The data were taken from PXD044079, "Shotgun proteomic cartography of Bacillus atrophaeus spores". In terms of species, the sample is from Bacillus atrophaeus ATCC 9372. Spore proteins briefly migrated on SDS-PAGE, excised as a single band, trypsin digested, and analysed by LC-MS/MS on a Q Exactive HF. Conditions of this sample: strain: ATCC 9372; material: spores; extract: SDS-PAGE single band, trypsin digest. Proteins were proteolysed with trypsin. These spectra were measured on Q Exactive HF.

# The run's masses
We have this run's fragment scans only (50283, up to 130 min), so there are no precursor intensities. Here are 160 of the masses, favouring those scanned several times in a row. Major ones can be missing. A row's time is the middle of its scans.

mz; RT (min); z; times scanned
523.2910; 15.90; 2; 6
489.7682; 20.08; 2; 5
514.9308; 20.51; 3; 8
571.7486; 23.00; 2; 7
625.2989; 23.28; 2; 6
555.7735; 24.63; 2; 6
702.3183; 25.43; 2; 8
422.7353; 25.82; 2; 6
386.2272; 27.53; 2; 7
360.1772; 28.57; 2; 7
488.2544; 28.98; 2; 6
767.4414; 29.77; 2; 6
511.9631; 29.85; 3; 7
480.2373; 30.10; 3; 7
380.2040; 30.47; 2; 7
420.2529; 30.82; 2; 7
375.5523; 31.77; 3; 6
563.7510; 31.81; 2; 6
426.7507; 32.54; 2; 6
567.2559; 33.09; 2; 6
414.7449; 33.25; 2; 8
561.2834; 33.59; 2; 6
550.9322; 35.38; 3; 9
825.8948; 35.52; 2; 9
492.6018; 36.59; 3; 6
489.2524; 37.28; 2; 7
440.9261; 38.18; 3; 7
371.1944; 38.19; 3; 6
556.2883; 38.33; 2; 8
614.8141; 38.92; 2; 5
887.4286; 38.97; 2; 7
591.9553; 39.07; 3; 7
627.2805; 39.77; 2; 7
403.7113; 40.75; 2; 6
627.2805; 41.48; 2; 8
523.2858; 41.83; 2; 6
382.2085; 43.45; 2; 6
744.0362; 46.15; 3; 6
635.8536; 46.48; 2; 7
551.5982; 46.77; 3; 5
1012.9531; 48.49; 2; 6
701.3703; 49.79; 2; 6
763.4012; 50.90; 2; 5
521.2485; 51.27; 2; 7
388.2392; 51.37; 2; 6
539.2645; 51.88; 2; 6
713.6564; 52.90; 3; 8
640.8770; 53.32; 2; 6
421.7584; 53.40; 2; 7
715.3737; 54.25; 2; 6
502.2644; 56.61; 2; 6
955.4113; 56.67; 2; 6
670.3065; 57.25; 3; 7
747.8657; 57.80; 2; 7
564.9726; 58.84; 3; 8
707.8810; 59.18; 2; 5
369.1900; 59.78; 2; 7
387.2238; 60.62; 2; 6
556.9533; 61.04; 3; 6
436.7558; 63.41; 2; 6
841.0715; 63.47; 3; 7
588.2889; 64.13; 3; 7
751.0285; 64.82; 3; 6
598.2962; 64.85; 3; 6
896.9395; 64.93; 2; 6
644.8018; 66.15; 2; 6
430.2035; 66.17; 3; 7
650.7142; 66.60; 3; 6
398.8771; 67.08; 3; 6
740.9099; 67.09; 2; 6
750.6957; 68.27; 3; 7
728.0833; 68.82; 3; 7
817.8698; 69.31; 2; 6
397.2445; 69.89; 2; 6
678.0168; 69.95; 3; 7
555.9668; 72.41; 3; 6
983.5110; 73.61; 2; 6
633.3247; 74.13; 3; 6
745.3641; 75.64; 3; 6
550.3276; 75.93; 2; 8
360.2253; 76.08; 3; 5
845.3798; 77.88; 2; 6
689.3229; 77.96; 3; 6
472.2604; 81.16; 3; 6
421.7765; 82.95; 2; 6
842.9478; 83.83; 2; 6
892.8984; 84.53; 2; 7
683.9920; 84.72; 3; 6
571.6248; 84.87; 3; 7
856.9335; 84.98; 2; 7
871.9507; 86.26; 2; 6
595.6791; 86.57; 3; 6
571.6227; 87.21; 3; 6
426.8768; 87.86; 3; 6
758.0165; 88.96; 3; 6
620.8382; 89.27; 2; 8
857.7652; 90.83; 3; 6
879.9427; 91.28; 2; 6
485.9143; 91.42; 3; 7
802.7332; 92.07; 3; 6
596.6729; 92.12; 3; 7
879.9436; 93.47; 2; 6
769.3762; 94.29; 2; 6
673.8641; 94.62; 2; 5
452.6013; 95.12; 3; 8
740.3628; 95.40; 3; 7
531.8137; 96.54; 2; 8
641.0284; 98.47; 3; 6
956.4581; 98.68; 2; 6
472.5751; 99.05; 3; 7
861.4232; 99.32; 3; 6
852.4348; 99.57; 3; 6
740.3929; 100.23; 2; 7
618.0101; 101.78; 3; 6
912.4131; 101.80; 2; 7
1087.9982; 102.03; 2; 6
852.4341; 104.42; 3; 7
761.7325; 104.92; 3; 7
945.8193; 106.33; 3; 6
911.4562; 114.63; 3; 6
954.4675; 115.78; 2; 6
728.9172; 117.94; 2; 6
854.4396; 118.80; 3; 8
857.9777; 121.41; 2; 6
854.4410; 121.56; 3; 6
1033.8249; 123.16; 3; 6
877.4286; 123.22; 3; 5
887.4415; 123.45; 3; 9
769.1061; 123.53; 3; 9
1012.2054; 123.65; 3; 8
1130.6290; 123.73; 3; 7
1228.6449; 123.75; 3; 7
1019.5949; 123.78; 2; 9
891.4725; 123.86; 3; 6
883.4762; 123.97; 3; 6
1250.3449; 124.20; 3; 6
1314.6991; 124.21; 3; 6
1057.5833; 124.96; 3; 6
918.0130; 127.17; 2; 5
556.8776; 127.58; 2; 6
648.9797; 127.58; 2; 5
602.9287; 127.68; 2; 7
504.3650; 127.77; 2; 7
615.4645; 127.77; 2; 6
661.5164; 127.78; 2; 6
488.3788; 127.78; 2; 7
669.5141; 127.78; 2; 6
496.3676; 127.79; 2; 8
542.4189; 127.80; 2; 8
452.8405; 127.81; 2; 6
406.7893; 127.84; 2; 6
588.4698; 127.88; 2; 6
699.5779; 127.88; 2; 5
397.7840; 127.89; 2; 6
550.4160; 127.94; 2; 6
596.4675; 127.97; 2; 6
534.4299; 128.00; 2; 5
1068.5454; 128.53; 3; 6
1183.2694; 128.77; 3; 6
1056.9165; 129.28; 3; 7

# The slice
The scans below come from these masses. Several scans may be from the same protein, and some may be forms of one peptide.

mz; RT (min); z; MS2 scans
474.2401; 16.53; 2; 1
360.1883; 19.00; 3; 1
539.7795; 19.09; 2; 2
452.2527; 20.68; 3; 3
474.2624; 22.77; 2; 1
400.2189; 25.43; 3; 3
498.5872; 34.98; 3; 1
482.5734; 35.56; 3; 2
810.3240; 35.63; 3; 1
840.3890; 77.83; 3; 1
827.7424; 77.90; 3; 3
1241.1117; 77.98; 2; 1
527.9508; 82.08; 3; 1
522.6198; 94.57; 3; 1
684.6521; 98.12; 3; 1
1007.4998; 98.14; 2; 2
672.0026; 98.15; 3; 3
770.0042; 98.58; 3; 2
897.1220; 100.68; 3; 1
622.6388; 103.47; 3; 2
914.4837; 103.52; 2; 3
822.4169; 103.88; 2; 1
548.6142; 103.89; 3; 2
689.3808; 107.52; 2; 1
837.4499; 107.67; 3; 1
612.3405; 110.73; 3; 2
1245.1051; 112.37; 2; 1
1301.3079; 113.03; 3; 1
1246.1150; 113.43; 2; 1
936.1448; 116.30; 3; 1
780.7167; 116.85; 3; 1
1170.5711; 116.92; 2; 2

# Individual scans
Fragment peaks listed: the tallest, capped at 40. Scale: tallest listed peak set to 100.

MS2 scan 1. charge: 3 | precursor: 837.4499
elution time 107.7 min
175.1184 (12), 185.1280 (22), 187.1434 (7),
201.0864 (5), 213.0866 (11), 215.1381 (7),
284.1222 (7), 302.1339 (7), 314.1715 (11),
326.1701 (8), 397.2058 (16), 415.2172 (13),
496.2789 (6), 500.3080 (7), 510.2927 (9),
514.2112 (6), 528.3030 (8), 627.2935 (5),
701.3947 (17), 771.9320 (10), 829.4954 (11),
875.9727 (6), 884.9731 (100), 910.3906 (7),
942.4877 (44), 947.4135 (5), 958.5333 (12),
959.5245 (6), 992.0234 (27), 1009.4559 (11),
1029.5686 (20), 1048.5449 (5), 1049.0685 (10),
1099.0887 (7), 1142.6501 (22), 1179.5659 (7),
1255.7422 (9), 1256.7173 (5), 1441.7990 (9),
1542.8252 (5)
Shortlist: {"LAETLVDPETGEILAEKGQILDR": "confident, 99%"}
From: DNA-directed RNA polymerase subunit beta (rpoB, A0ABM5M3Q1)
Peaks accounted for:
884.9731: y16++
942.4877: y17++
992.0234: y18++
1142.6501: y10+
185.1280: b2+
1029.5686: y9+
701.3947: y6+
397.2058: b4-H2O+
415.2172: b4+
175.1184: y1+
958.5333: y8+
213.0866: internal-DP
314.1715: b3+
829.4954: y7+
771.9320: y14++
1255.7422: y11+
510.2927: b5-H2O+
1441.7990: y13+
528.3030: b5+
187.1434: internal-TL-CO
302.1339: internal-AET
284.1222: internal-AET-H2O
1099.0887: y20++
215.1381: internal-TL
500.3080: a5+
875.9727: y16-H2O++
514.2112: internal-PETGE
627.2935: internal-PETGEI
201.0864: internal-AE
Probably co-isolated: GLPDLGIVTSSEMAER (2+), giving b5+ 496.2789, y8+ 910.3906, y9+ 1009.4559, y11+ 1179.5659

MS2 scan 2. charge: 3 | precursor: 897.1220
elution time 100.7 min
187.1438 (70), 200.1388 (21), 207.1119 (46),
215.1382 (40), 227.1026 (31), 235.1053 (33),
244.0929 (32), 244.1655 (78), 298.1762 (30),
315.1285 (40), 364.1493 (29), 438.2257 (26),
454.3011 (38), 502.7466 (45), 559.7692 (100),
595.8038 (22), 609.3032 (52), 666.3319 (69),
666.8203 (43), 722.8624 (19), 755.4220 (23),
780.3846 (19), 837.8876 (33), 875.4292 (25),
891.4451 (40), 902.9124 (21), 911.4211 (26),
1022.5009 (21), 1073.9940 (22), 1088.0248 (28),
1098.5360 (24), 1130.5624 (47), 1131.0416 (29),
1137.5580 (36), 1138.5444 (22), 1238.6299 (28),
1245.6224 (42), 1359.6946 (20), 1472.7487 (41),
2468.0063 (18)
Shortlist: {"NIRPAGEHENVNIDDFLETAPIPK": "confident, 99%"}
From: 3'-5' exoribonuclease YhaM (yhaM, A0ABM5LUH6)
Peaks accounted for:
559.7692: b10++
244.1655: y2+
666.3319: b12++
609.3032: b11++
502.7466: b9++
1245.6224: y11+
1472.7487: y13+
891.4451: parent-NH3+++
454.3011: y4+
837.8876: b15++
244.0929: internal-EN
911.4211: b16++
438.2257: b8++
755.4220: y7+
1073.9940: b19-H2O++
200.1388: a2+
902.9124: b16-NH3++
722.8624: b13++
780.3846: b14++

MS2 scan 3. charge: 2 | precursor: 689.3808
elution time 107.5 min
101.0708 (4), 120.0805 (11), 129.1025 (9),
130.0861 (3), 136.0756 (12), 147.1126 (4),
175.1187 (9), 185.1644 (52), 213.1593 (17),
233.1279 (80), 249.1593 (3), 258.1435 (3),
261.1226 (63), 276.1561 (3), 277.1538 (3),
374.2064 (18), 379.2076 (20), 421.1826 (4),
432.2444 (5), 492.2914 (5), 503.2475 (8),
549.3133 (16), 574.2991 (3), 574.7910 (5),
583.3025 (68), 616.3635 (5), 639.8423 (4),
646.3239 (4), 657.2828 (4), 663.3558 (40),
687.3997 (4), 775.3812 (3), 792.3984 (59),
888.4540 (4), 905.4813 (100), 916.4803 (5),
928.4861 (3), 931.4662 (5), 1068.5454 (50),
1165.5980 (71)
Shortlist: {"VLPYLENGIGFR": "confident, 99%"}
From: DNA-directed RNA polymerase subunit beta (rpoB, A0ABM5M3Q1)
Peaks accounted for:
905.4813: y8+
233.1279: internal-PY-CO
1165.5980: y10+
583.3025: y10++
261.1226: internal-PY
792.3984: y7+
185.1644: a2+
1068.5454: y9+
663.3558: y6+
379.2076: y3+
374.2064: internal-LPY
213.1593: b2+
549.3133: y5+
136.0756: immonium Y
120.0805: immonium F
175.1187: y1+
503.2475: internal-PYLE
492.2914: y4+
574.7910: y10-NH3++
639.8423: y11++
646.3239: y6-NH3+
888.4540: y8-NH3+
277.1538: internal-YL
249.1593: internal-YL-CO
574.2991: y10-H2O++

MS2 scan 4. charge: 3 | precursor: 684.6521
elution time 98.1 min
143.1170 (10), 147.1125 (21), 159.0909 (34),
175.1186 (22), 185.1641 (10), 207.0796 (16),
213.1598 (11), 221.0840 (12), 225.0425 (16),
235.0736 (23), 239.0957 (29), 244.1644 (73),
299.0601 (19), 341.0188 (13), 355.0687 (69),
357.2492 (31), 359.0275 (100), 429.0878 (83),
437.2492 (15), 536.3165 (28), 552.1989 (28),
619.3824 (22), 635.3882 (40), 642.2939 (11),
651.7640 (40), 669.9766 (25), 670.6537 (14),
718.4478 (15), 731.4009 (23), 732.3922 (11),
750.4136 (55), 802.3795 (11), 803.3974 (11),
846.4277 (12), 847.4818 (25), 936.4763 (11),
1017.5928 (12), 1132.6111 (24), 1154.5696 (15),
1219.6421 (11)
Shortlist: {"GAWLEYETDAKDVVYVR and a calcium ion in place of two protons (+37.947 Da), position not fixed by the fragments": "tentative, 40%"}
From: DNA-directed RNA polymerase subunit beta (rpoB, A0ABM5M3Q1), if the peptide is right
Peaks accounted for:
750.4136: y6+
651.7640: b11++
635.3882: y5+
159.0909: immonium W
536.3165: y4+
175.1186: y1+
437.2492: y3+

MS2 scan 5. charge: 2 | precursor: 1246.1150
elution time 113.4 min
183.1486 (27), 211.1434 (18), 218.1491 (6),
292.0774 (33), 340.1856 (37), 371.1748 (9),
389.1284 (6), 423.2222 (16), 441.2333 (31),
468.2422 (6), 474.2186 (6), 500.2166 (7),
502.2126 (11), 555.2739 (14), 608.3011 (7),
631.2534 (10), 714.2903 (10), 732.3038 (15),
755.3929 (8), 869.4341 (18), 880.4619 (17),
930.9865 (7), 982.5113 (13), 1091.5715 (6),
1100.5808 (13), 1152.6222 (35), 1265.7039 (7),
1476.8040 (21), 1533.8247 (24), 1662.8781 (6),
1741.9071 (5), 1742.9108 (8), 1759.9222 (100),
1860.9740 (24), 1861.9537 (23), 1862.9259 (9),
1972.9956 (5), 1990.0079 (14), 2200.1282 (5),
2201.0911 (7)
Shortlist: {"MC[+57.0215]PIETPEGPNIGLINSLSSYAK": "confident, 99%"}
From: DNA-directed RNA polymerase subunit beta (rpoB, A0ABM5M3Q1)
Peaks accounted for:
1759.9222: y17+
340.1856: internal-PIE
1152.6222: y11+
292.0774: b2+
441.2333: internal-PIET
183.1486: internal-PI-CO
1533.8247: y15+
1860.9740: y18+
1476.8040: y14+
869.4341: y8+
211.1434: internal-PI
880.4619: y17++
732.3038: b6+
1990.0079: y19+
555.2739: y5+
1100.5808: y21++
982.5113: y9+
502.2126: b4+
631.2534: b5+
714.2903: b6-H2O+
371.1748: internal-C[+57.0215]PI
1742.9108: y17-NH3+
755.3929: y7+
930.9865: y18++
608.3011: internal-PEGPNI
500.2166: internal-C[+57.0215]PIE
1265.7039: y12+
474.2186: a4+
389.1284: b3+
1091.5715: y21-H2O++
218.1491: y2+
468.2422: y4+
1662.8781: y16+
1741.9071: y17-H2O+
2200.1282: y21+
1972.9956: y19-NH3+

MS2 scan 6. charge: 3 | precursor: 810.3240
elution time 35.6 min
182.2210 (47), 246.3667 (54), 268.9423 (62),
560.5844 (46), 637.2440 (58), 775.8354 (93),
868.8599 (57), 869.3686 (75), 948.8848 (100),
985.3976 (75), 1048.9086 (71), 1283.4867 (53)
Shortlist: {"TAC[+57.0215]EAC[+57.0215]GEPAVKDGESC[+57.0215]ASC[+57.0215]GGR": "tentative, 60%"}
From: YqxK (BATR1942_10085, A0ABN3ZB18), if the peptide is right
Peaks accounted for:
948.8848: y18++
775.8354: y15++
869.3686: y17++ M+1
1048.9086: y20++
868.8599: y17++
1283.4867: y12+

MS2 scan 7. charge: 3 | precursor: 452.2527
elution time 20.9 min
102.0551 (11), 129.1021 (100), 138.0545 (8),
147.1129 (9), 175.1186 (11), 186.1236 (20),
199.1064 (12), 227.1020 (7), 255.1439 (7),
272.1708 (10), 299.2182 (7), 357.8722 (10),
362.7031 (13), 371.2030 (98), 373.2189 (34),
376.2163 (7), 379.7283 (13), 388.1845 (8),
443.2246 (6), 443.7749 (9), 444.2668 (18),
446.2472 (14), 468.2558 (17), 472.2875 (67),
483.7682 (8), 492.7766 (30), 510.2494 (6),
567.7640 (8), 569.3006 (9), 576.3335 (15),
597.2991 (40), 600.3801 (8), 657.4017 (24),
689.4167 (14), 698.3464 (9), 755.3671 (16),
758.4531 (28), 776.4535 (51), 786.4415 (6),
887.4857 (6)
Shortlist: {"RVDPETGKVTPR": "confident, 99%"}
From: DNA-directed RNA polymerase subunit beta (rpoB, A0ABM5M3Q1)
Peaks accounted for:
371.2030: b3+
472.2875: y4+
597.2991: b5+
373.2189: y3+
492.7766: y9++
758.4531: y7+
657.4017: y6+
186.1236: internal-GK
468.2558: b4+
755.3671: b7+
446.2472: parent-H2O+++
379.7283: y7++
199.1064: internal-TP
102.0551: immonium E
175.1186: y1+
272.1708: y2+
698.3464: b6+
569.3006: a5+
483.7682: y9-H2O++
600.3801: y5+
255.1439: y2-NH3+
227.1020: internal-PE
887.4857: y8+

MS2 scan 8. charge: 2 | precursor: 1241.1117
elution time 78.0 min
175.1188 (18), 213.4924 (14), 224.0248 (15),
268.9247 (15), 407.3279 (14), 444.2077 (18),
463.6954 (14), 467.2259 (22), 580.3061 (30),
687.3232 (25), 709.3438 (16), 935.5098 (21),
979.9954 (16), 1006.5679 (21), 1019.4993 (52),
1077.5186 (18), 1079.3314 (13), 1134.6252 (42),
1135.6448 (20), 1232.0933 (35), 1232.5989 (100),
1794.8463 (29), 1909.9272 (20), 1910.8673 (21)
Shortlist: {"NTLDKDNTENSDKALLEIYER": "fairly confident, 90%"}
From: DNA-directed RNA polymerase subunit beta (rpoB, A0ABM5M3Q1)
Peaks accounted for:
1232.5989: parent-NH3++
1019.4993: y17++
1232.0933: parent-H2O++
580.3061: y4+
687.3232: b6+
467.2259: y3+
1006.5679: y8+
935.5098: y7+
1909.9272: y16+
175.1188: y1+
444.2077: b4+
709.3438: y5+

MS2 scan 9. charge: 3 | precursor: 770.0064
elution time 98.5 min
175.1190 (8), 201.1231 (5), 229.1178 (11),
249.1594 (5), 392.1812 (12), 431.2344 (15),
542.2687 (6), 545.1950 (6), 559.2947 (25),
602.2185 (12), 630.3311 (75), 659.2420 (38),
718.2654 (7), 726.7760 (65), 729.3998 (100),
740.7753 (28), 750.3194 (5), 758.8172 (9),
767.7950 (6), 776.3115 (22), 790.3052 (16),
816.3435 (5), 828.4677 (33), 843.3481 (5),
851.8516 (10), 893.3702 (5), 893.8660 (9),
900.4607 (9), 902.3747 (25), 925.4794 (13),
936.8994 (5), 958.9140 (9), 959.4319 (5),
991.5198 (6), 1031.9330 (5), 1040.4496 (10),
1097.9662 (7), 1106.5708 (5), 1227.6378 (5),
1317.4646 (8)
Shortlist: {"IDYLTADEEDNYVVAQANAR with a calcium ion in place of two protons (+37.947 Da) (unlocalised)": "fairly confident, 90%"}
From: DNA-directed RNA polymerase subunit beta (rpoB, A0ABM5M3Q1)
Peaks accounted for:
729.3998: y7+
630.3311: y6+
828.4677: y8+
902.3747: y16++
559.2947: y5+
431.2344: y4+
392.1812: b3+
229.1178: b2+
851.8516: y15++
1040.4496: y18++
893.8660: y16-NH3++
758.8172: y13++
958.9140: y17++
175.1190: y1+
1097.9662: y19++
542.2687: y5-NH3+
201.1231: a2+
893.3702: y16-H2O++
1031.9330: y18-NH3++

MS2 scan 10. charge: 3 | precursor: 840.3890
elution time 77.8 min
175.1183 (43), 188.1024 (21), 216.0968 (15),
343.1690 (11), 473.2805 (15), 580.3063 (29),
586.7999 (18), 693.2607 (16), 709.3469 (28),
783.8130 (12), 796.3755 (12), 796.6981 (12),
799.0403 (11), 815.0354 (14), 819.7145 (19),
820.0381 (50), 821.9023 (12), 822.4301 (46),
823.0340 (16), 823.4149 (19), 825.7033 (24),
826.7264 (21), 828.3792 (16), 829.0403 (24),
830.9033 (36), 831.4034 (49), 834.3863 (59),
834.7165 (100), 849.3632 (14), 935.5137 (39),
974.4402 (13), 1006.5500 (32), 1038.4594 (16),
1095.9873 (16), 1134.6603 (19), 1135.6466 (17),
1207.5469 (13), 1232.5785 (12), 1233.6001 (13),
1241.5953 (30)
Against scan 8, this peptide measures about 37.94 Da heavier. Recurring here: that scan's y1+, y4+, y5+, y7+ and y8+.
Shortlist: {"NTLDKDNTENSDKALLEIYER with a calcium ion in place of two protons (+37.947 Da); the site is not settled": "fairly confident, 90%"}
From: DNA-directed RNA polymerase subunit beta (rpoB, A0ABM5M3Q1)
Peaks accounted for:
834.7165: parent-NH3+++
834.3863: parent-H2O+++
822.4301: y6+
175.1183: y1+
935.5137: y7+
1006.5500: y8+
580.3063: y4+
709.3469: y5+
188.1024: a2+
1095.9873: y18++
693.2607: b12++
216.0968: b2+
849.3632: b15++
783.8130: b14-H2O++

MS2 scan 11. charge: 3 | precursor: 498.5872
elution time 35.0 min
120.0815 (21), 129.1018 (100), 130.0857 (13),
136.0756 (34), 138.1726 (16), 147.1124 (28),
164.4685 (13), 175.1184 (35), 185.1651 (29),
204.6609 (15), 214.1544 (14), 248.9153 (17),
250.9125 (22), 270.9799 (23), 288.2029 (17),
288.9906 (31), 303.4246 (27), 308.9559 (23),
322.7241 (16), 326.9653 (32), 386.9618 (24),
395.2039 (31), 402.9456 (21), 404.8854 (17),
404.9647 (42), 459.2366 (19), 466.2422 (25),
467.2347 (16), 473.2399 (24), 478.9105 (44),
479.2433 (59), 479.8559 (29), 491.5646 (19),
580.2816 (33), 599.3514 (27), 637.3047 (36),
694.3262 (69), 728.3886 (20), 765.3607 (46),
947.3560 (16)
Shortlist: {"SGKLNVEAGGGGAYGR picked at isotope +1": "confident, 99%"}
From: YqxK (BATR1942_10085, A0ABN3ZB18)
Peaks accounted for:
694.3262: y8+
765.3607: y9+
637.3047: y7+
175.1184: y1+
136.0756: immonium Y
580.2816: y6+
395.2039: y3+
599.3514: b6+
466.2422: y4+
728.3886: b7+

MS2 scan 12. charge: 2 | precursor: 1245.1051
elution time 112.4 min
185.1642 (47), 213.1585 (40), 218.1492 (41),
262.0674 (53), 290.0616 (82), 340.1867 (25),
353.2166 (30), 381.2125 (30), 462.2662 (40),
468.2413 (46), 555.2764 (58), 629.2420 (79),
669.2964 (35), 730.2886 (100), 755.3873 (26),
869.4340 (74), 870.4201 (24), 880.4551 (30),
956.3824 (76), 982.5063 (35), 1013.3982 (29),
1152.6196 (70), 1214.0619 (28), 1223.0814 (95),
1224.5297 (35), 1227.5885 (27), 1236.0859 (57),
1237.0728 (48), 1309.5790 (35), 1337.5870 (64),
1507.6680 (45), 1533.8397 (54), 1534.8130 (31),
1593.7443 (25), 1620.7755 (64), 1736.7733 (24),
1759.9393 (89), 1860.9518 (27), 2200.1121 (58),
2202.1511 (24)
Relative to scan 5, this peptide measures about 2.02 Da lighter. Shared peaks include scan 5's y7+, y8+, y9+, y11+, y15+, y17+, y17++ and y18+. Moved by the same mass: scan 5's b5+ to 629.2420, b6+ to 730.2886.
Shortlist: {"M[+15.9949]C[+57.0215]PIE[-18.0106]TPEGPNIGLINSLSSYAK": "fairly confident, 85%"}
From: DNA-directed RNA polymerase subunit beta (rpoB, A0ABM5M3Q1)
Peaks accounted for:
730.2886: b6+
1759.9393: y17+
290.0616: b2-H2O+
629.2420: b5+
956.3824: b8+
869.4340: y8+
1152.6196: y11+
1620.7755: b15+
1337.5870: b12+
555.2764: y5+
1236.0859: parent-H2O++
1533.8397: y15+
468.2413: y4+
1507.6680: b14+
218.1492: y2+
982.5063: y9+
1309.5790: a12+
381.2125: y3+
880.4551: y17++
1013.3982: b9+
1860.9518: y18+
755.3873: y7+

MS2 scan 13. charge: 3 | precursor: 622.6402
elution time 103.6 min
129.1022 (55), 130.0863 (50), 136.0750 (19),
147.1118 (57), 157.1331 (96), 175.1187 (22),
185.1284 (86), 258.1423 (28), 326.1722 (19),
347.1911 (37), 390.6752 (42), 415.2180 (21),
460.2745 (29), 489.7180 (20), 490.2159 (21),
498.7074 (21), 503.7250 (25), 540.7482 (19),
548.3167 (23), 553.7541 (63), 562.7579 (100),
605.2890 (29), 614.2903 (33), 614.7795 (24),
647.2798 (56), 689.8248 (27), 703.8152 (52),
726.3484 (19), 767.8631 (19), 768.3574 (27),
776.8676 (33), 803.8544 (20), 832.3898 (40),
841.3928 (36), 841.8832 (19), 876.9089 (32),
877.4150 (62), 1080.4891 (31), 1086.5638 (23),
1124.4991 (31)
Relative to scan 1, the neutral mass is about 644.43 Da lighter. Shared peaks include scan 1's b2+ and b4+. Shifted by that mass, divided by the ion's charge: scan 1's y20++ to 776.8676 (y14++ here).
Shortlist: {"LAETLVDPETGEILAEK with a calcium ion in place of two protons (+37.947 Da); the site is not settled": "fairly confident, 90%"}
From: DNA-directed RNA polymerase subunit beta (rpoB, A0ABM5M3Q1)
Peaks accounted for:
157.1331: a2+
185.1284: b2+
877.4150: y16++ M+1
147.1118: y1+
129.1022: y1-H2O+
130.0863: y1-NH3+
832.3898: y15-H2O++
347.1911: y3+
841.3928: y15++
776.8676: y14++
876.9089: y16++
460.2745: y4+
258.1423: y2-H2O+
768.3574: y14-NH3++
1086.5638: y10+
415.2180: b4+
726.3484: y13++
767.8631: y14-H2O++

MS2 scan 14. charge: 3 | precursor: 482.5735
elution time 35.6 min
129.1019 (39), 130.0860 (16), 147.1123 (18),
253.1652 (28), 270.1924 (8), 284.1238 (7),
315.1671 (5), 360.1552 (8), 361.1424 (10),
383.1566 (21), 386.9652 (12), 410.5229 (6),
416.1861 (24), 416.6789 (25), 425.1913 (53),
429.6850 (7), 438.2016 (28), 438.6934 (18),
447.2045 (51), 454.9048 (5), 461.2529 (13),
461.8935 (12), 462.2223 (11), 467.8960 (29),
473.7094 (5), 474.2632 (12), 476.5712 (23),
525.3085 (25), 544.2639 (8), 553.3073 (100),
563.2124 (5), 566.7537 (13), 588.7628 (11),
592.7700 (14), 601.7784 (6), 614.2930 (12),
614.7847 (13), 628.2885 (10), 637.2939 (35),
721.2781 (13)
Shortlist: {"LRPGEPPTVENAK with a calcium ion in place of two protons (+37.947 Da) (unlocalised)": "tentative, 40%"}
From: DNA-directed RNA polymerase subunit beta (rpoB, A0ABM5M3Q1), if the peptide is right
Peaks accounted for:
553.3073: b5+
447.2045: y8++
129.1019: y1-H2O+
253.1652: b2-NH3+
438.2016: y8-H2O++
476.5712: parent-H2O+++
147.1123: y1+
438.6934: y8-NH3++
130.0860: y1-NH3+
614.7847: b11++
474.2632: b9++
588.7628: y11++
270.1924: b2+
284.1238: internal-PGE
315.1671: y3-NH3+

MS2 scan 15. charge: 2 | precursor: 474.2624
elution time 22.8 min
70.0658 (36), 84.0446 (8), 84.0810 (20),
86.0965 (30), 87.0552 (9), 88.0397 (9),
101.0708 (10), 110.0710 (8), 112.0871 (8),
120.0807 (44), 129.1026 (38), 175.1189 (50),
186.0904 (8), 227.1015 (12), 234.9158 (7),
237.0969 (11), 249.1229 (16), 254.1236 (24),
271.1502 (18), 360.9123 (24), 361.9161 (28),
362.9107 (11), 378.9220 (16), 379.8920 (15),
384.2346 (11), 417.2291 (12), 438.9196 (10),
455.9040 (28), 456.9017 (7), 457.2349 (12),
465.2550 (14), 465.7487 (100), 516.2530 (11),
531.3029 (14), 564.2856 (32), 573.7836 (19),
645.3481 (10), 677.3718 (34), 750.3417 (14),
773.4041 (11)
Shortlist: {"NRLFNQR": "confident, 99%"}
From: DNA-directed RNA polymerase subunit beta (rpoB, A0ABM5M3Q1)
Peaks accounted for:
465.7487: parent-NH3++
175.1189: y1+
120.0807: immonium F
677.3718: y5+
564.2856: y4+
86.0965: immonium L/I
254.1236: b2-NH3+
271.1502: b2+
531.3029: b4+
465.2550: parent-H2O++
773.4041: b6+
384.2346: b3+
101.0708: immonium Q
645.3481: b5+
87.0552: a1+
84.0446: immonium Q-NH3
112.0871: immonium R-NH3

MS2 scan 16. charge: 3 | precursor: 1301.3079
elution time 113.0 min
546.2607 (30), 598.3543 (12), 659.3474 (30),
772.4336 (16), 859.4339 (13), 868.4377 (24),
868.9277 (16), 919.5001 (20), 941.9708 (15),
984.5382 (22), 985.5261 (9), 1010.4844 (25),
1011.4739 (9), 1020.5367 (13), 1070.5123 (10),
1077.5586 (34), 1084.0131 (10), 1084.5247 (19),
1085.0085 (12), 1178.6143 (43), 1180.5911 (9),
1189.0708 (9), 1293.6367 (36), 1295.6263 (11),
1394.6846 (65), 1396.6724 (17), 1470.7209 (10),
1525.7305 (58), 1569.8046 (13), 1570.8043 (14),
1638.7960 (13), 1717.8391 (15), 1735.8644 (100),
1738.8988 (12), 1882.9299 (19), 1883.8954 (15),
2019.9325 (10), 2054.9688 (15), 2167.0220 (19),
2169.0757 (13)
Shortlist: {"LINKETGEVKDQDVFMGDFPIMTDTGTFIINGAER": "confident, 99%"}
From: DNA-directed RNA polymerase subunit beta (rpoB, A0ABM5M3Q1)
Peaks accounted for:
1735.8644: y16+
1394.6846: y13+
1525.7305: y14+
1178.6143: y11+
1293.6367: y12+
1077.5586: y10+
659.3474: y6+
546.2607: y5+
1010.4844: b18++
868.4377: y16++
984.5382: b9+
919.5001: y8+
2167.0220: b19+
1882.9299: y17+
1084.5247: y20-H2O++
772.4336: y7+
2054.9688: y19+
1717.8391: y16-H2O+
941.9708: y17++
1570.8043: b14+ M+1
1020.5367: y9+
1638.7960: y15+
859.4339: y16-H2O++
1569.8046: b14+
1085.0085: y20-NH3++
598.3543: b5+
1295.6263: parent-NH3+++
2019.9325: b18+
1084.0131: b19++
1470.7209: b13+
1189.0708: b21++
1180.5911: b21-NH3++

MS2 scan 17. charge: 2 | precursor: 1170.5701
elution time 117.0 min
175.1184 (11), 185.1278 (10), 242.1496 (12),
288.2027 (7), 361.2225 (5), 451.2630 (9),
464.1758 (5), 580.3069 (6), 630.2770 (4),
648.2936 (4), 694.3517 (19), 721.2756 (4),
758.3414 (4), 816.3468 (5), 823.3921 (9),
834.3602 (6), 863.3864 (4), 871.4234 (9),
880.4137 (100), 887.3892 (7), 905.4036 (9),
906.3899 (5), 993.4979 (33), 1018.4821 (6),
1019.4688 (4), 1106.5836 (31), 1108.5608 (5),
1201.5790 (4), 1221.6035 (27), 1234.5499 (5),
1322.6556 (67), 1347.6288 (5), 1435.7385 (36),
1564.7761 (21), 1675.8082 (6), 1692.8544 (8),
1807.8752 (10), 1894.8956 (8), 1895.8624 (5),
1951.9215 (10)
Shortlist: {"ALGFGSDQEITDLIGENEYLR": "confident, 99%"}
From: DNA-directed RNA polymerase subunit beta (rpoB, A0ABM5M3Q1)
Peaks accounted for:
880.4137: y7+
1322.6556: y11+
1435.7385: y12+
993.4979: y8+
1106.5836: y9+
1221.6035: y10+
1564.7761: y13+
694.3517: y5+
242.1496: b3+
175.1184: y1+
1951.9215: y17+
1807.8752: y15+
185.1278: b2+
823.3921: y6+
905.4036: b9+
451.2630: y3+
1692.8544: y14+
1894.8956: y16+
288.2027: y2+
887.3892: b9-H2O+
1675.8082: y14-NH3+
580.3069: y4+
1018.4821: b10+
1234.5499: b12+
1347.6288: b13+
758.3414: b8-H2O+
648.2936: b7+
863.3864: y7-NH3+

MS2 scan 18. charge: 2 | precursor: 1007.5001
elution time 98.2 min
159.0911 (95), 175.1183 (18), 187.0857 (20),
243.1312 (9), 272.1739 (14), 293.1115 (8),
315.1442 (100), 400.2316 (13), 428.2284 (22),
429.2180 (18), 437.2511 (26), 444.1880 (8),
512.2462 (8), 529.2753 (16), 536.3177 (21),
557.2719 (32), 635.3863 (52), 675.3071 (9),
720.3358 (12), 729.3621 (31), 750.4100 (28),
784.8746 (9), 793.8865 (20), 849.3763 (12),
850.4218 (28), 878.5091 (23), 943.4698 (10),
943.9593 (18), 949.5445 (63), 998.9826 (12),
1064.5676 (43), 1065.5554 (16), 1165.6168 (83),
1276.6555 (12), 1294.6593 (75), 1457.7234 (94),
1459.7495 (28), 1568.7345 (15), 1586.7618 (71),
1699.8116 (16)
Shortlist: {"GAWLEYETDAKDVVYVR": "confident, 99%"}
From: DNA-directed RNA polymerase subunit beta (rpoB, A0ABM5M3Q1)
Peaks accounted for:
315.1442: b3+
159.0911: immonium W
1457.7234: y12+
1165.6168: y10+
1294.6593: y11+
1586.7618: y13+
949.5445: y8+
635.3863: y5+
1064.5676: y9+
557.2719: b5+
729.3621: y12++
850.4218: y14++
750.4100: y6+
437.2511: y3+
878.5091: y7+
428.2284: b4+
536.3177: y4+
793.8865: y13++
175.1183: y1+
529.2753: a5+
400.2316: a4+
1276.6555: y11-H2O+
998.9826: parent-NH3++
720.3358: b6+
849.3763: b7+
943.4698: y15++
784.8746: y13-H2O++
243.1312: internal-LE
293.1115: internal-EY

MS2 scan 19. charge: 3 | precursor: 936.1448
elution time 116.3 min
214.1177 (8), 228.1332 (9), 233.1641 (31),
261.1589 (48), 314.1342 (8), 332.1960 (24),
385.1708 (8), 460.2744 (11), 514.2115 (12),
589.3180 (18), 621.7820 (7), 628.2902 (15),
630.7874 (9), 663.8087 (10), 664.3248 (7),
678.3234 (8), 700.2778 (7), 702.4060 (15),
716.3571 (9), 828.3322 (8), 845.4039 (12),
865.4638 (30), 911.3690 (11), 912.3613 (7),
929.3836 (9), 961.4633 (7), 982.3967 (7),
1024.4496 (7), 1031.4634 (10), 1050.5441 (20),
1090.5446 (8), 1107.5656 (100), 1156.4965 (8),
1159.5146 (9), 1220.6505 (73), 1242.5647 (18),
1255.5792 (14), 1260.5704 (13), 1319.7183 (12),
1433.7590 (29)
Shortlist: {"IFAPTDAEGEQTINVIGNAYIEEAIK": "confident, 99%"}
From: DNA-directed RNA polymerase subunit beta (rpoB, A0ABM5M3Q1)
Peaks accounted for:
1107.5656: y10+
1220.6505: y11+
261.1589: b2+
233.1641: a2+
865.4638: y7+
1433.7590: y13+
332.1960: b3+
1050.5441: y9+
1242.5647: b12-H2O+
589.3180: y5+
702.4060: y6+
1260.5704: b12+
1319.7183: y12+
845.4039: b8+
514.2115: internal-PTDAE
460.2744: y4+
1031.4634: b10+
716.3571: b7+
1159.5146: b11+
228.1332: internal-IN
314.1342: internal-PTD
214.1177: internal-NV
1090.5446: y10-NH3+
385.1708: internal-APTD

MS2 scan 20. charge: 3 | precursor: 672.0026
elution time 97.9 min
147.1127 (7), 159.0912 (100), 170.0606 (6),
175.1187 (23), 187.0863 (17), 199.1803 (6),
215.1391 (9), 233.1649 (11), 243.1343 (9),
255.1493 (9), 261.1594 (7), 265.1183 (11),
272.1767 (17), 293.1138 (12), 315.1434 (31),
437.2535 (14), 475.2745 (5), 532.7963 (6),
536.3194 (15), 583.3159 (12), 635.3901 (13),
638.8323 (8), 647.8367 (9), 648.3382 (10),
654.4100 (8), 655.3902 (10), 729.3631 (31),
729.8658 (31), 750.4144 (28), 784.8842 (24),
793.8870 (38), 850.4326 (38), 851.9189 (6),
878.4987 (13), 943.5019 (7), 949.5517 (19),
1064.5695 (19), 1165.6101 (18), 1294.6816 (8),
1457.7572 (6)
The same neutral mass as scan 18, in a different charge state and at about the same time. Recurring here: scan 18's y7+, y8+, y9+, y10+, y11+, y12++, y13++ and y14++.
Shortlist: {"GAWLEYETDAKDVVYVR": "confident, 99%"}
From: DNA-directed RNA polymerase subunit beta (rpoB, A0ABM5M3Q1)
Peaks accounted for:
159.0912: immonium W
793.8870: y13++
850.4326: y14++
729.8658: y12++ M+1
315.1434: b3+
729.3631: y12++
750.4144: y6+
784.8842: y13-H2O++
175.1187: y1+
949.5517: y8+
1064.5695: y9+
1165.6101: y10+
536.3194: y4+
437.2535: y3+
878.4987: y7+
635.3901: y5+
583.3159: y10++
293.1138: internal-EY
265.1183: internal-EY-CO
648.3382: y11++ M+1
243.1343: internal-LE
215.1391: internal-LE-CO
647.8367: y11++
638.8323: y11-H2O++
1294.6816: y11+
532.7963: y9++
475.2745: y8++

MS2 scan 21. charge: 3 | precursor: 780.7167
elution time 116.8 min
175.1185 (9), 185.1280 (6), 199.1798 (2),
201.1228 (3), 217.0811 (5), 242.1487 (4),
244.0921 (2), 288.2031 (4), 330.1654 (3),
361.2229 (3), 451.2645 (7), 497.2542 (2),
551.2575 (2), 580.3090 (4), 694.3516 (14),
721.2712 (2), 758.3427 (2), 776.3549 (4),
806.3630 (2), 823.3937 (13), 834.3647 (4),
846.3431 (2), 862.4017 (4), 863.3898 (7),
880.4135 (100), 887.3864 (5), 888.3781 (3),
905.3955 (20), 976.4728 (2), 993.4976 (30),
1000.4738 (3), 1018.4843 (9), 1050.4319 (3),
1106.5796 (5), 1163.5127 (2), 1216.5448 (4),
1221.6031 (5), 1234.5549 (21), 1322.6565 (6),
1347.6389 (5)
The same neutral mass as scan 17, in a different charge state and at about the same time. The peaks in common include that scan's y4+, y5+, y6+, y7+, y8+, y9+, y10+ and y11+.
Shortlist: {"ALGFGSDQEITDLIGENEYLR": "confident, 99%"}
From: DNA-directed RNA polymerase subunit beta (rpoB, A0ABM5M3Q1)
Peaks accounted for:
880.4135: y7+
993.4976: y8+
1234.5549: b12+
905.3955: b9+
694.3516: y5+
823.3937: y6+
175.1185: y1+
1018.4843: b10+
451.2645: y3+
863.3898: y7-NH3+
185.1280: b2+
1322.6565: y11+
1221.6031: y10+
1106.5796: y9+
217.0811: internal-TD
887.3864: b9-H2O+
1347.6389: b13+
1216.5448: b12-H2O+
242.1487: b3+
580.3090: y4+
776.3549: b8+
288.2031: y2+
862.4017: y7-H2O+
330.1654: internal-ITD
1000.4738: b10-H2O+
888.3781: b9-NH3+
976.4728: y17++
758.3427: b8-H2O+
806.3630: y6-NH3+
244.0921: internal-DQ
497.2542: y8++

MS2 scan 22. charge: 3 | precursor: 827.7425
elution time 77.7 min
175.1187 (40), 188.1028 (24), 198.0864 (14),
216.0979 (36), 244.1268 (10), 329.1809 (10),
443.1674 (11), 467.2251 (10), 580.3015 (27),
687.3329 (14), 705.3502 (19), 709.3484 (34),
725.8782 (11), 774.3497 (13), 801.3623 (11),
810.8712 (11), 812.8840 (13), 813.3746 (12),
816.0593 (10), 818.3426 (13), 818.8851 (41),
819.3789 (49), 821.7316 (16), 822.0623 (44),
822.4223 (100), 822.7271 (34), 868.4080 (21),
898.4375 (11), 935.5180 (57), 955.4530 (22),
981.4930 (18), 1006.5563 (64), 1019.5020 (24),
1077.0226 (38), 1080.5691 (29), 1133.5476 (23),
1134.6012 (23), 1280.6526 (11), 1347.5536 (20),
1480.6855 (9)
The same neutral mass as scan 8, at another charge and at about the same time. Shared peaks include scan 8's b6+, y1+, y3+, y4+, y5+, y7+, y8+ and y17++.
Shortlist: {"NTLDKDNTENSDKALLEIYER": "confident, 99%"}
From: DNA-directed RNA polymerase subunit beta (rpoB, A0ABM5M3Q1)
Peaks accounted for:
822.4223: y6+
1006.5563: y8+
935.5180: y7+
822.0623: parent-NH3+++
175.1187: y1+
1077.0226: y18++
216.0979: b2+
709.3484: y5+
580.3015: y4+
188.1028: a2+
1019.5020: y17++
1133.5476: y19++
955.4530: y16++
1347.5536: b12+
821.7316: parent-H2O+++
198.0864: b2-H2O+
687.3329: b6+
801.3623: b7+
725.8782: y12++
244.1268: internal-DK
329.1809: b3+
467.2251: y3+

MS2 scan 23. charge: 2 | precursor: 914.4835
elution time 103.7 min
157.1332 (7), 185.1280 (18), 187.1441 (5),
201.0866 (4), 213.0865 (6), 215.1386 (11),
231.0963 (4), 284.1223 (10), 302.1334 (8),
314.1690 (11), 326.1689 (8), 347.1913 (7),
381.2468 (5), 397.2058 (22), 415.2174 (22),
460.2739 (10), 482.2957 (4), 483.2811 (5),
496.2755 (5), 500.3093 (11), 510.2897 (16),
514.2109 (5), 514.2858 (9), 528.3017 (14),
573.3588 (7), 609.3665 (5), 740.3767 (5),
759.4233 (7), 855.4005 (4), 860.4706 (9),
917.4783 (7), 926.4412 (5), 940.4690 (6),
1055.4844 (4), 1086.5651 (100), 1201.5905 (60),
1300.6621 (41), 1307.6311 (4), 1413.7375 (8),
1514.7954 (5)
Compared with scan 13, the neutral mass is about 37.95 Da lighter. Shared peaks include scan 13's b2+, b4+, y3+, y4+ and y10+.
Shortlist: {"LAETLVDPETGEILAEK": "confident, 99%"}
From: DNA-directed RNA polymerase subunit beta (rpoB, A0ABM5M3Q1)
Peaks accounted for:
1086.5651: y10+
1201.5905: y11+
1300.6621: y12+
397.2058: b4-H2O+
415.2174: b4+
185.1280: b2+
510.2897: b5-H2O+
528.3017: b5+
314.1690: b3+
500.3093: a5+
215.1386: internal-TL
284.1223: internal-AET-H2O
460.2739: y4+
860.4706: y8+
302.1334: internal-AET
1413.7375: y13+
759.4233: y7+
347.1913: y3+
573.3588: y5+
157.1332: a2+
213.0865: internal-DP
1514.7954: y14+
187.1441: internal-TL-CO
514.2109: internal-PETGE
231.0963: internal-ET
201.0866: internal-AE

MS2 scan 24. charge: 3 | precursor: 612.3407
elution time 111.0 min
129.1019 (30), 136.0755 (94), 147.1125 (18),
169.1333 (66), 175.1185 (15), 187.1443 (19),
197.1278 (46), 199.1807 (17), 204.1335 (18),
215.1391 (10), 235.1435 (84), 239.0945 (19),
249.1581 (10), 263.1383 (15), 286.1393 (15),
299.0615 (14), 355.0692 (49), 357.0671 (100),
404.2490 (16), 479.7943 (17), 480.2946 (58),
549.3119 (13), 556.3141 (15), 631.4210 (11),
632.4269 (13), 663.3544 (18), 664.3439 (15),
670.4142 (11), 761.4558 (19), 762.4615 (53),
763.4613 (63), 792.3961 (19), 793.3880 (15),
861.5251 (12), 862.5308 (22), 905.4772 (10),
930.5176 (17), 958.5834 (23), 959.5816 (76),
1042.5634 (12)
Against scan 3, this peptide measures about 457.25 Da heavier. Shared peaks include scan 3's y1+, y5+, y6+, y7+ and y8+. Shifted by that mass: scan 3's b2+ to 670.4142 (b6+ here).
Shortlist: {"TLDKVLPYLENGIGFR": "fairly confident, 90%"}
From: DNA-directed RNA polymerase subunit beta (rpoB, A0ABM5M3Q1)
Peaks accounted for:
136.0755: immonium Y
197.1278: b2-H2O+
792.3961: y7+
187.1443: a2+
663.3544: y6+
930.5176: b8+
175.1185: y1+
549.3119: y5+
670.4142: b6+
215.1391: b2+
905.4772: y8+

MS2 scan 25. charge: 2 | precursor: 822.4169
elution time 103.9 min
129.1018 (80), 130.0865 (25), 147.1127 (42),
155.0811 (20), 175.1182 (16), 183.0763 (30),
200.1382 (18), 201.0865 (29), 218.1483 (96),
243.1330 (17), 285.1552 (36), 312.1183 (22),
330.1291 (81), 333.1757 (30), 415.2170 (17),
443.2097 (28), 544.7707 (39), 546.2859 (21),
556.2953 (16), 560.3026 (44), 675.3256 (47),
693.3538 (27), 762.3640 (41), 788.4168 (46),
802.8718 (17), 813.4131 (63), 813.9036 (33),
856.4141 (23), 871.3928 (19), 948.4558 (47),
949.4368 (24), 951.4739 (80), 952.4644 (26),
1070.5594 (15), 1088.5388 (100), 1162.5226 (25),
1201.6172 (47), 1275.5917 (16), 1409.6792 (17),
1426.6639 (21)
Shortlist: {"EAEILHYIDNLDAK": "confident, 99%"}
From: 3'-5' exoribonuclease YhaM (yhaM, A0ABM5LUH6)
Peaks accounted for:
1088.5388: y9+
218.1483: y2+
330.1291: b3+
951.4739: y8+
129.1018: y1-H2O+
813.4131: parent-H2O++
675.3256: y6+
1201.6172: y10+
788.4168: y7+
560.3026: y5+
147.1127: y1+
544.7707: y9++
813.9036: parent-NH3++
183.0763: b2-H2O+
333.1757: y3+
201.0865: b2+
443.2097: b4+
693.3538: b6+
130.0865: y1-NH3+
856.4141: b7+
312.1183: b3-H2O+
1426.6639: b12+
200.1382: y2-H2O+
243.1330: internal-EI
415.2170: a4+
556.2953: b5+

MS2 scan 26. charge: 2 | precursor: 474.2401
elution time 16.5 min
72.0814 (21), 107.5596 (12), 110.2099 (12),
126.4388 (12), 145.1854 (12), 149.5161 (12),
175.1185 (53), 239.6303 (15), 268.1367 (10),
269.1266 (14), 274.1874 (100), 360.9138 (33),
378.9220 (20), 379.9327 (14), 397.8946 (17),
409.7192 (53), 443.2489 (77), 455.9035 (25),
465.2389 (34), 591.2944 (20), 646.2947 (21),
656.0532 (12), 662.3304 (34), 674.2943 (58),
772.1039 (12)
Shortlist: {"ERAGMEVR": "confident, 99%"}
From: DNA-directed RNA polymerase subunit beta (rpoB, A0ABM5M3Q1)
Peaks accounted for:
274.1874: y2+
674.2943: b6+
175.1185: y1+
409.7192: y7++
465.2389: parent-H2O++
662.3304: y6+
646.2947: a6+
72.0814: immonium V
591.2944: y5+
269.1266: b2-NH3+

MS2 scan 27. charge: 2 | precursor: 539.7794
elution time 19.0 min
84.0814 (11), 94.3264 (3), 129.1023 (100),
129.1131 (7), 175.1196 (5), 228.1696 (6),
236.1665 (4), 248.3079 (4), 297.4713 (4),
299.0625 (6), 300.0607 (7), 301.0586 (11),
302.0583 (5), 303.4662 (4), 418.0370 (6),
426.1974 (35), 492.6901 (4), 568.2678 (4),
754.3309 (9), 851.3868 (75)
Shortlist: {"VKPGEYTER": "confident, 99%"}
From: 3'-5' exoribonuclease YhaM (yhaM, A0ABM5LUH6)
Peaks accounted for:
851.3868: y7+
426.1974: y7++
84.0814: immonium K-NH3
754.3309: y6+
129.1131: immonium R
228.1696: b2+
175.1196: y1+
568.2678: y4+

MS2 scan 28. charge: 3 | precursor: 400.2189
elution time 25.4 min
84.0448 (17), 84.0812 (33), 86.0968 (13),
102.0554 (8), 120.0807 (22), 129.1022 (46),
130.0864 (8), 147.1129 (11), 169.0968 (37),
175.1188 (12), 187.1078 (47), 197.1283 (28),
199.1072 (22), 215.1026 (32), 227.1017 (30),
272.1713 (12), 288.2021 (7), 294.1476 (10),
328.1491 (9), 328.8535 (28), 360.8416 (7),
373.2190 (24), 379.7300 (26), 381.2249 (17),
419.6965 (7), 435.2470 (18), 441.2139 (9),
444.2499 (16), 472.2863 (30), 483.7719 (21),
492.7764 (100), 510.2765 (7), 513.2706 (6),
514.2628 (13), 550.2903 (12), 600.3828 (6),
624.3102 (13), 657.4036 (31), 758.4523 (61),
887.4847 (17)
Compared with scan 7, this peptide measures about 156.10 Da lighter. The peaks in common include scan 7's y2+, y3+, y4+, y5+, y6+, y7+, y7++ and y9++. Moved by the same mass: scan 7's b3+ to 215.1026 (b2+ here).
Shortlist: {"VDPETGKVTPR": "confident, 99%"}
From: DNA-directed RNA polymerase subunit beta (rpoB, A0ABM5M3Q1)
Peaks accounted for:
492.7764: y9++
758.4523: y7+
187.1078: a2+
84.0812: immonium K-NH3
215.1026: b2+
657.4036: y6+
227.1017: internal-PE
472.2863: y4+
328.8535: y9+++
379.7300: y7++
373.2190: y3+
199.1072: internal-TP
483.7719: y9-H2O++
435.2470: y8-H2O++
84.0448: immonium E-H2O
444.2499: y8++
272.1713: y2+
550.2903: y10++
175.1188: y1+
294.1476: b3-H2O+
328.1491: internal-PET
102.0554: immonium E
600.3828: y5+

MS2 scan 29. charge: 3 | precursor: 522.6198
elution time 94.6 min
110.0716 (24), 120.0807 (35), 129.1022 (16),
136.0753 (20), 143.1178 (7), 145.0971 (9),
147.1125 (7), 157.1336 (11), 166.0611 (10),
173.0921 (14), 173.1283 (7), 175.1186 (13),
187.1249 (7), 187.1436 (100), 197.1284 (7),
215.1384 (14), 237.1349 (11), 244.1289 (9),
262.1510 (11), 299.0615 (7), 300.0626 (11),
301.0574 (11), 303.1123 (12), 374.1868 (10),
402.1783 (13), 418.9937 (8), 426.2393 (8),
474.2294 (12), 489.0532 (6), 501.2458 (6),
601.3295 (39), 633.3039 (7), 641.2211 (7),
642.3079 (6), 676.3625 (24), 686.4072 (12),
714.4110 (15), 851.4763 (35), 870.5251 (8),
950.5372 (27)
Shortlist: {"TLGMNVVHLPELSR": "confident, 99%"}
From: Carbon starvation protein CstA (BATR1942_12115, A0ABM5LZZ6)
Peaks accounted for:
187.1436: a2+
601.3295: y5+
851.4763: y7+
950.5372: y8+
110.0716: immonium H
676.3625: y12++
714.4110: y6+
215.1384: b2+
402.1783: internal-GMNV
175.1186: y1+
303.1123: internal-GMN
262.1510: y2+
237.1349: internal-VH
244.1289: y4-NH3++
426.2393: y7++
197.1284: b2-H2O+

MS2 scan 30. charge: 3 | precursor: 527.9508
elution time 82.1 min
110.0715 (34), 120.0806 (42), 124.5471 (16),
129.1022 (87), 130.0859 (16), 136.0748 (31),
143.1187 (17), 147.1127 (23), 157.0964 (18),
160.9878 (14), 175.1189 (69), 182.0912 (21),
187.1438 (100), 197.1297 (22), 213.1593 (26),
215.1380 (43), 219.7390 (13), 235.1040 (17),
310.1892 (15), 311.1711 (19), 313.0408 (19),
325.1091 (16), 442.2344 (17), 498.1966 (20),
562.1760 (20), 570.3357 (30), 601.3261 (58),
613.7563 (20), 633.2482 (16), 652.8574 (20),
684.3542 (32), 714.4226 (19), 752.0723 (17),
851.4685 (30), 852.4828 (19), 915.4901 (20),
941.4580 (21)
Relative to scan 29, the neutral mass is about 15.99 Da heavier. Recurring here: scan 29's b2+, y1+, y5+ and y7+. Shifted by that mass, divided by the ion's charge: scan 29's y12++ to 684.3542.
Shortlist: {"TLGM[+15.9949]NVVHLPELSR": "fairly confident, 90%"}
From: Carbon starvation protein CstA (BATR1942_12115, A0ABM5LZZ6)
Peaks accounted for:
187.1438: a2+
175.1189: y1+
601.3261: y5+
215.1380: b2+
110.0715: immonium H
684.3542: y12++
851.4685: y7+
197.1297: b2-H2O+

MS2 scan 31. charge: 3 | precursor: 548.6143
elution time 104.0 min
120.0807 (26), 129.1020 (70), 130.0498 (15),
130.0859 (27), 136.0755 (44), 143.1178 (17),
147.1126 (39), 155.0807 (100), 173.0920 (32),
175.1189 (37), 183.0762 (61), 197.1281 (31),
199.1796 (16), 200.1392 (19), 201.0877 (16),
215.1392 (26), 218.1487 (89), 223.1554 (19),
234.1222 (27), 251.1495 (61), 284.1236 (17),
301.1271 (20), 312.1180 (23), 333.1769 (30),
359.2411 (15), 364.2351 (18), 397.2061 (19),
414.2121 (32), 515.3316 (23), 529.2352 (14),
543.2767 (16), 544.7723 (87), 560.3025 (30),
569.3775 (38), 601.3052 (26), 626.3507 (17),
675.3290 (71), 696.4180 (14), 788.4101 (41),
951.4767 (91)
Same neutral mass as scan 25, at another charge and at about the same time. Recurring here: that scan's y1+, y2+, y3+, y5+, y6+, y7+, y8+ and y9++.
Shortlist: {"EAEILHYIDNLDAK": "confident, 99%"}
From: 3'-5' exoribonuclease YhaM (yhaM, A0ABM5LUH6)
Peaks accounted for:
951.4767: y8+
218.1487: y2+
544.7723: y9++
675.3290: y6+
129.1020: y1-H2O+
183.0762: b2-H2O+
251.1495: internal-LH
136.0755: immonium Y
788.4101: y7+
147.1126: y1+
173.0920: a2+
414.2121: internal-LHY
333.1769: y3+
560.3025: y5+
130.0859: y1-NH3+
601.3052: y10++
312.1180: b3-H2O+
301.1271: internal-HY
223.1554: internal-LH-CO
200.1392: y2-H2O+
364.2351: internal-ILH
201.0877: b2+
543.2767: y5-NH3+

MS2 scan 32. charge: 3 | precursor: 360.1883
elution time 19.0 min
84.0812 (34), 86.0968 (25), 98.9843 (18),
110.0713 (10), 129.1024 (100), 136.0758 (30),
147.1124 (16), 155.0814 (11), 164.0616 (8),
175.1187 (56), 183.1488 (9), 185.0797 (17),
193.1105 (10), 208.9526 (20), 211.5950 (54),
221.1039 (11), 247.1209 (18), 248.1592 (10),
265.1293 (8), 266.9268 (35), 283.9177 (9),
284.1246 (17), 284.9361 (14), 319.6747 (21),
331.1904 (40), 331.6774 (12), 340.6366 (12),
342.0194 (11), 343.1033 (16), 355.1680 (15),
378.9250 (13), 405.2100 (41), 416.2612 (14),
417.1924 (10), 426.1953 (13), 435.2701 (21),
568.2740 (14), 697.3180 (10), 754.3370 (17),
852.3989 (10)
Same neutral mass as scan 27, in a different charge state and at about the same time. The peaks in common include that scan's y1+, y4+, y6+ and y7++.
Shortlist: {"VKPGEYTER": "confident, 99%"}
From: 3'-5' exoribonuclease YhaM (yhaM, A0ABM5LUH6)
Peaks accounted for:
175.1187: y1+
405.2100: y3+
84.0812: immonium K-NH3
136.0758: immonium Y
754.3370: y6+
284.1246: internal-PGE
568.2740: y4+
426.1953: y7++
697.3180: y5+
417.1924: y7-H2O++

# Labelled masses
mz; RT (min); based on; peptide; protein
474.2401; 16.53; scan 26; ERAGMEVR; rpoB
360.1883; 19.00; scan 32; VKPGEYTER; yhaM
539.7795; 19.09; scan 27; VKPGEYTER; yhaM
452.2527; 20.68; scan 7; RVDPETGKVTPR; rpoB
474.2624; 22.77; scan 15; NRLFNQR; rpoB
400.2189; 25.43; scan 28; VDPETGKVTPR; rpoB
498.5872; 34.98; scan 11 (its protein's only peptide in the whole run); SGKLNVEAGGGGAYGR picked at isotope +1; YqxK (A0ABN3ZB18) (rests on one peptide)
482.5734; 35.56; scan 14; LRPGEPPTVENAK with a calcium ion in place of two protons (+37.947 Da); the site is not settled (only a guess); rpoB, if the peptide is right
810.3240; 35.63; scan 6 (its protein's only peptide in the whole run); TAC[+57.0215]EAC[+57.0215]GEPAVKDGESC[+57.0215]ASC[+57.0215]GGR (uncertain); YqxK (A0ABN3ZB18), if the peptide is right (rests on one peptide)
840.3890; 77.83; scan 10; NTLDKDNTENSDKALLEIYER plus a calcium ion in place of two protons (+37.947 Da), site not determined; rpoB
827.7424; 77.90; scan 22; NTLDKDNTENSDKALLEIYER; rpoB
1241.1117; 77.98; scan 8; NTLDKDNTENSDKALLEIYER; rpoB
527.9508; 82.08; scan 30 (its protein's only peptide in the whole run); TLGM[+15.9949]NVVHLPELSR; Carbon starvation protein CstA (A0ABM5LZZ6) (rests on one peptide)
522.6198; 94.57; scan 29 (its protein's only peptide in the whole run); TLGMNVVHLPELSR; Carbon starvation protein CstA (A0ABM5LZZ6) (rests on one peptide)
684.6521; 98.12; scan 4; GAWLEYETDAKDVVYVR + a calcium ion in place of two protons (+37.947 Da) (site open) (only a guess); rpoB, if the peptide is right
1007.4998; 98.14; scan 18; GAWLEYETDAKDVVYVR; rpoB
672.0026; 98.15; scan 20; GAWLEYETDAKDVVYVR; rpoB
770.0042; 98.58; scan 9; IDYLTADEEDNYVVAQANAR + a calcium ion in place of two protons (+37.947 Da) (site open); rpoB
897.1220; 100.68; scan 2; NIRPAGEHENVNIDDFLETAPIPK; yhaM
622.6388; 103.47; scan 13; LAETLVDPETGEILAEK with a calcium ion in place of two protons (+37.947 Da) (unlocalised); rpoB
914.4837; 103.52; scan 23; LAETLVDPETGEILAEK; rpoB
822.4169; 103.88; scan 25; EAEILHYIDNLDAK; yhaM
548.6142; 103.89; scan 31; EAEILHYIDNLDAK; yhaM
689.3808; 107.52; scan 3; VLPYLENGIGFR; rpoB
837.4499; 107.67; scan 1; LAETLVDPETGEILAEKGQILDR; rpoB
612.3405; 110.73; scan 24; TLDKVLPYLENGIGFR; rpoB
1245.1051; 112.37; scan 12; M[+15.9949]C[+57.0215]PIE[-18.0106]TPEGPNIGLINSLSSYAK; rpoB
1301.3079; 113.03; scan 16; LINKETGEVKDQDVFMGDFPIMTDTGTFIINGAER; rpoB
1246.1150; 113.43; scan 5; MC[+57.0215]PIETPEGPNIGLINSLSSYAK; rpoB
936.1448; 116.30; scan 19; IFAPTDAEGEQTINVIGNAYIEEAIK; rpoB
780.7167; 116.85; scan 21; ALGFGSDQEITDLIGENEYLR; rpoB
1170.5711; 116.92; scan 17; ALGFGSDQEITDLIGENEYLR; rpoB

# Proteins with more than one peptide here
- Scans 1, 3, 5, 7, 8, 9, 10, 12, 13, 15, 16, 17, 18, 19, 20, 21, 22, 23, 24, 26 and 28: 15 peptides of DNA-directed RNA polymerase subunit beta (rpoB, A0ABM5M3Q1). These scans cover residues 98-132, 167-183, 198-239, 283-312, 314-329, 349-374, 497-504, 514-536 and 549-580 of its 1194 residues. Scans 4 and 14 may belong here too.
- Scans 2, 25, 27, 31 and 32: 3 peptides of 3'-5' exoribonuclease YhaM (yhaM, A0ABM5LUH6). These scans cover residues 86-109, 266-279 and 290-298 of its 314 residues.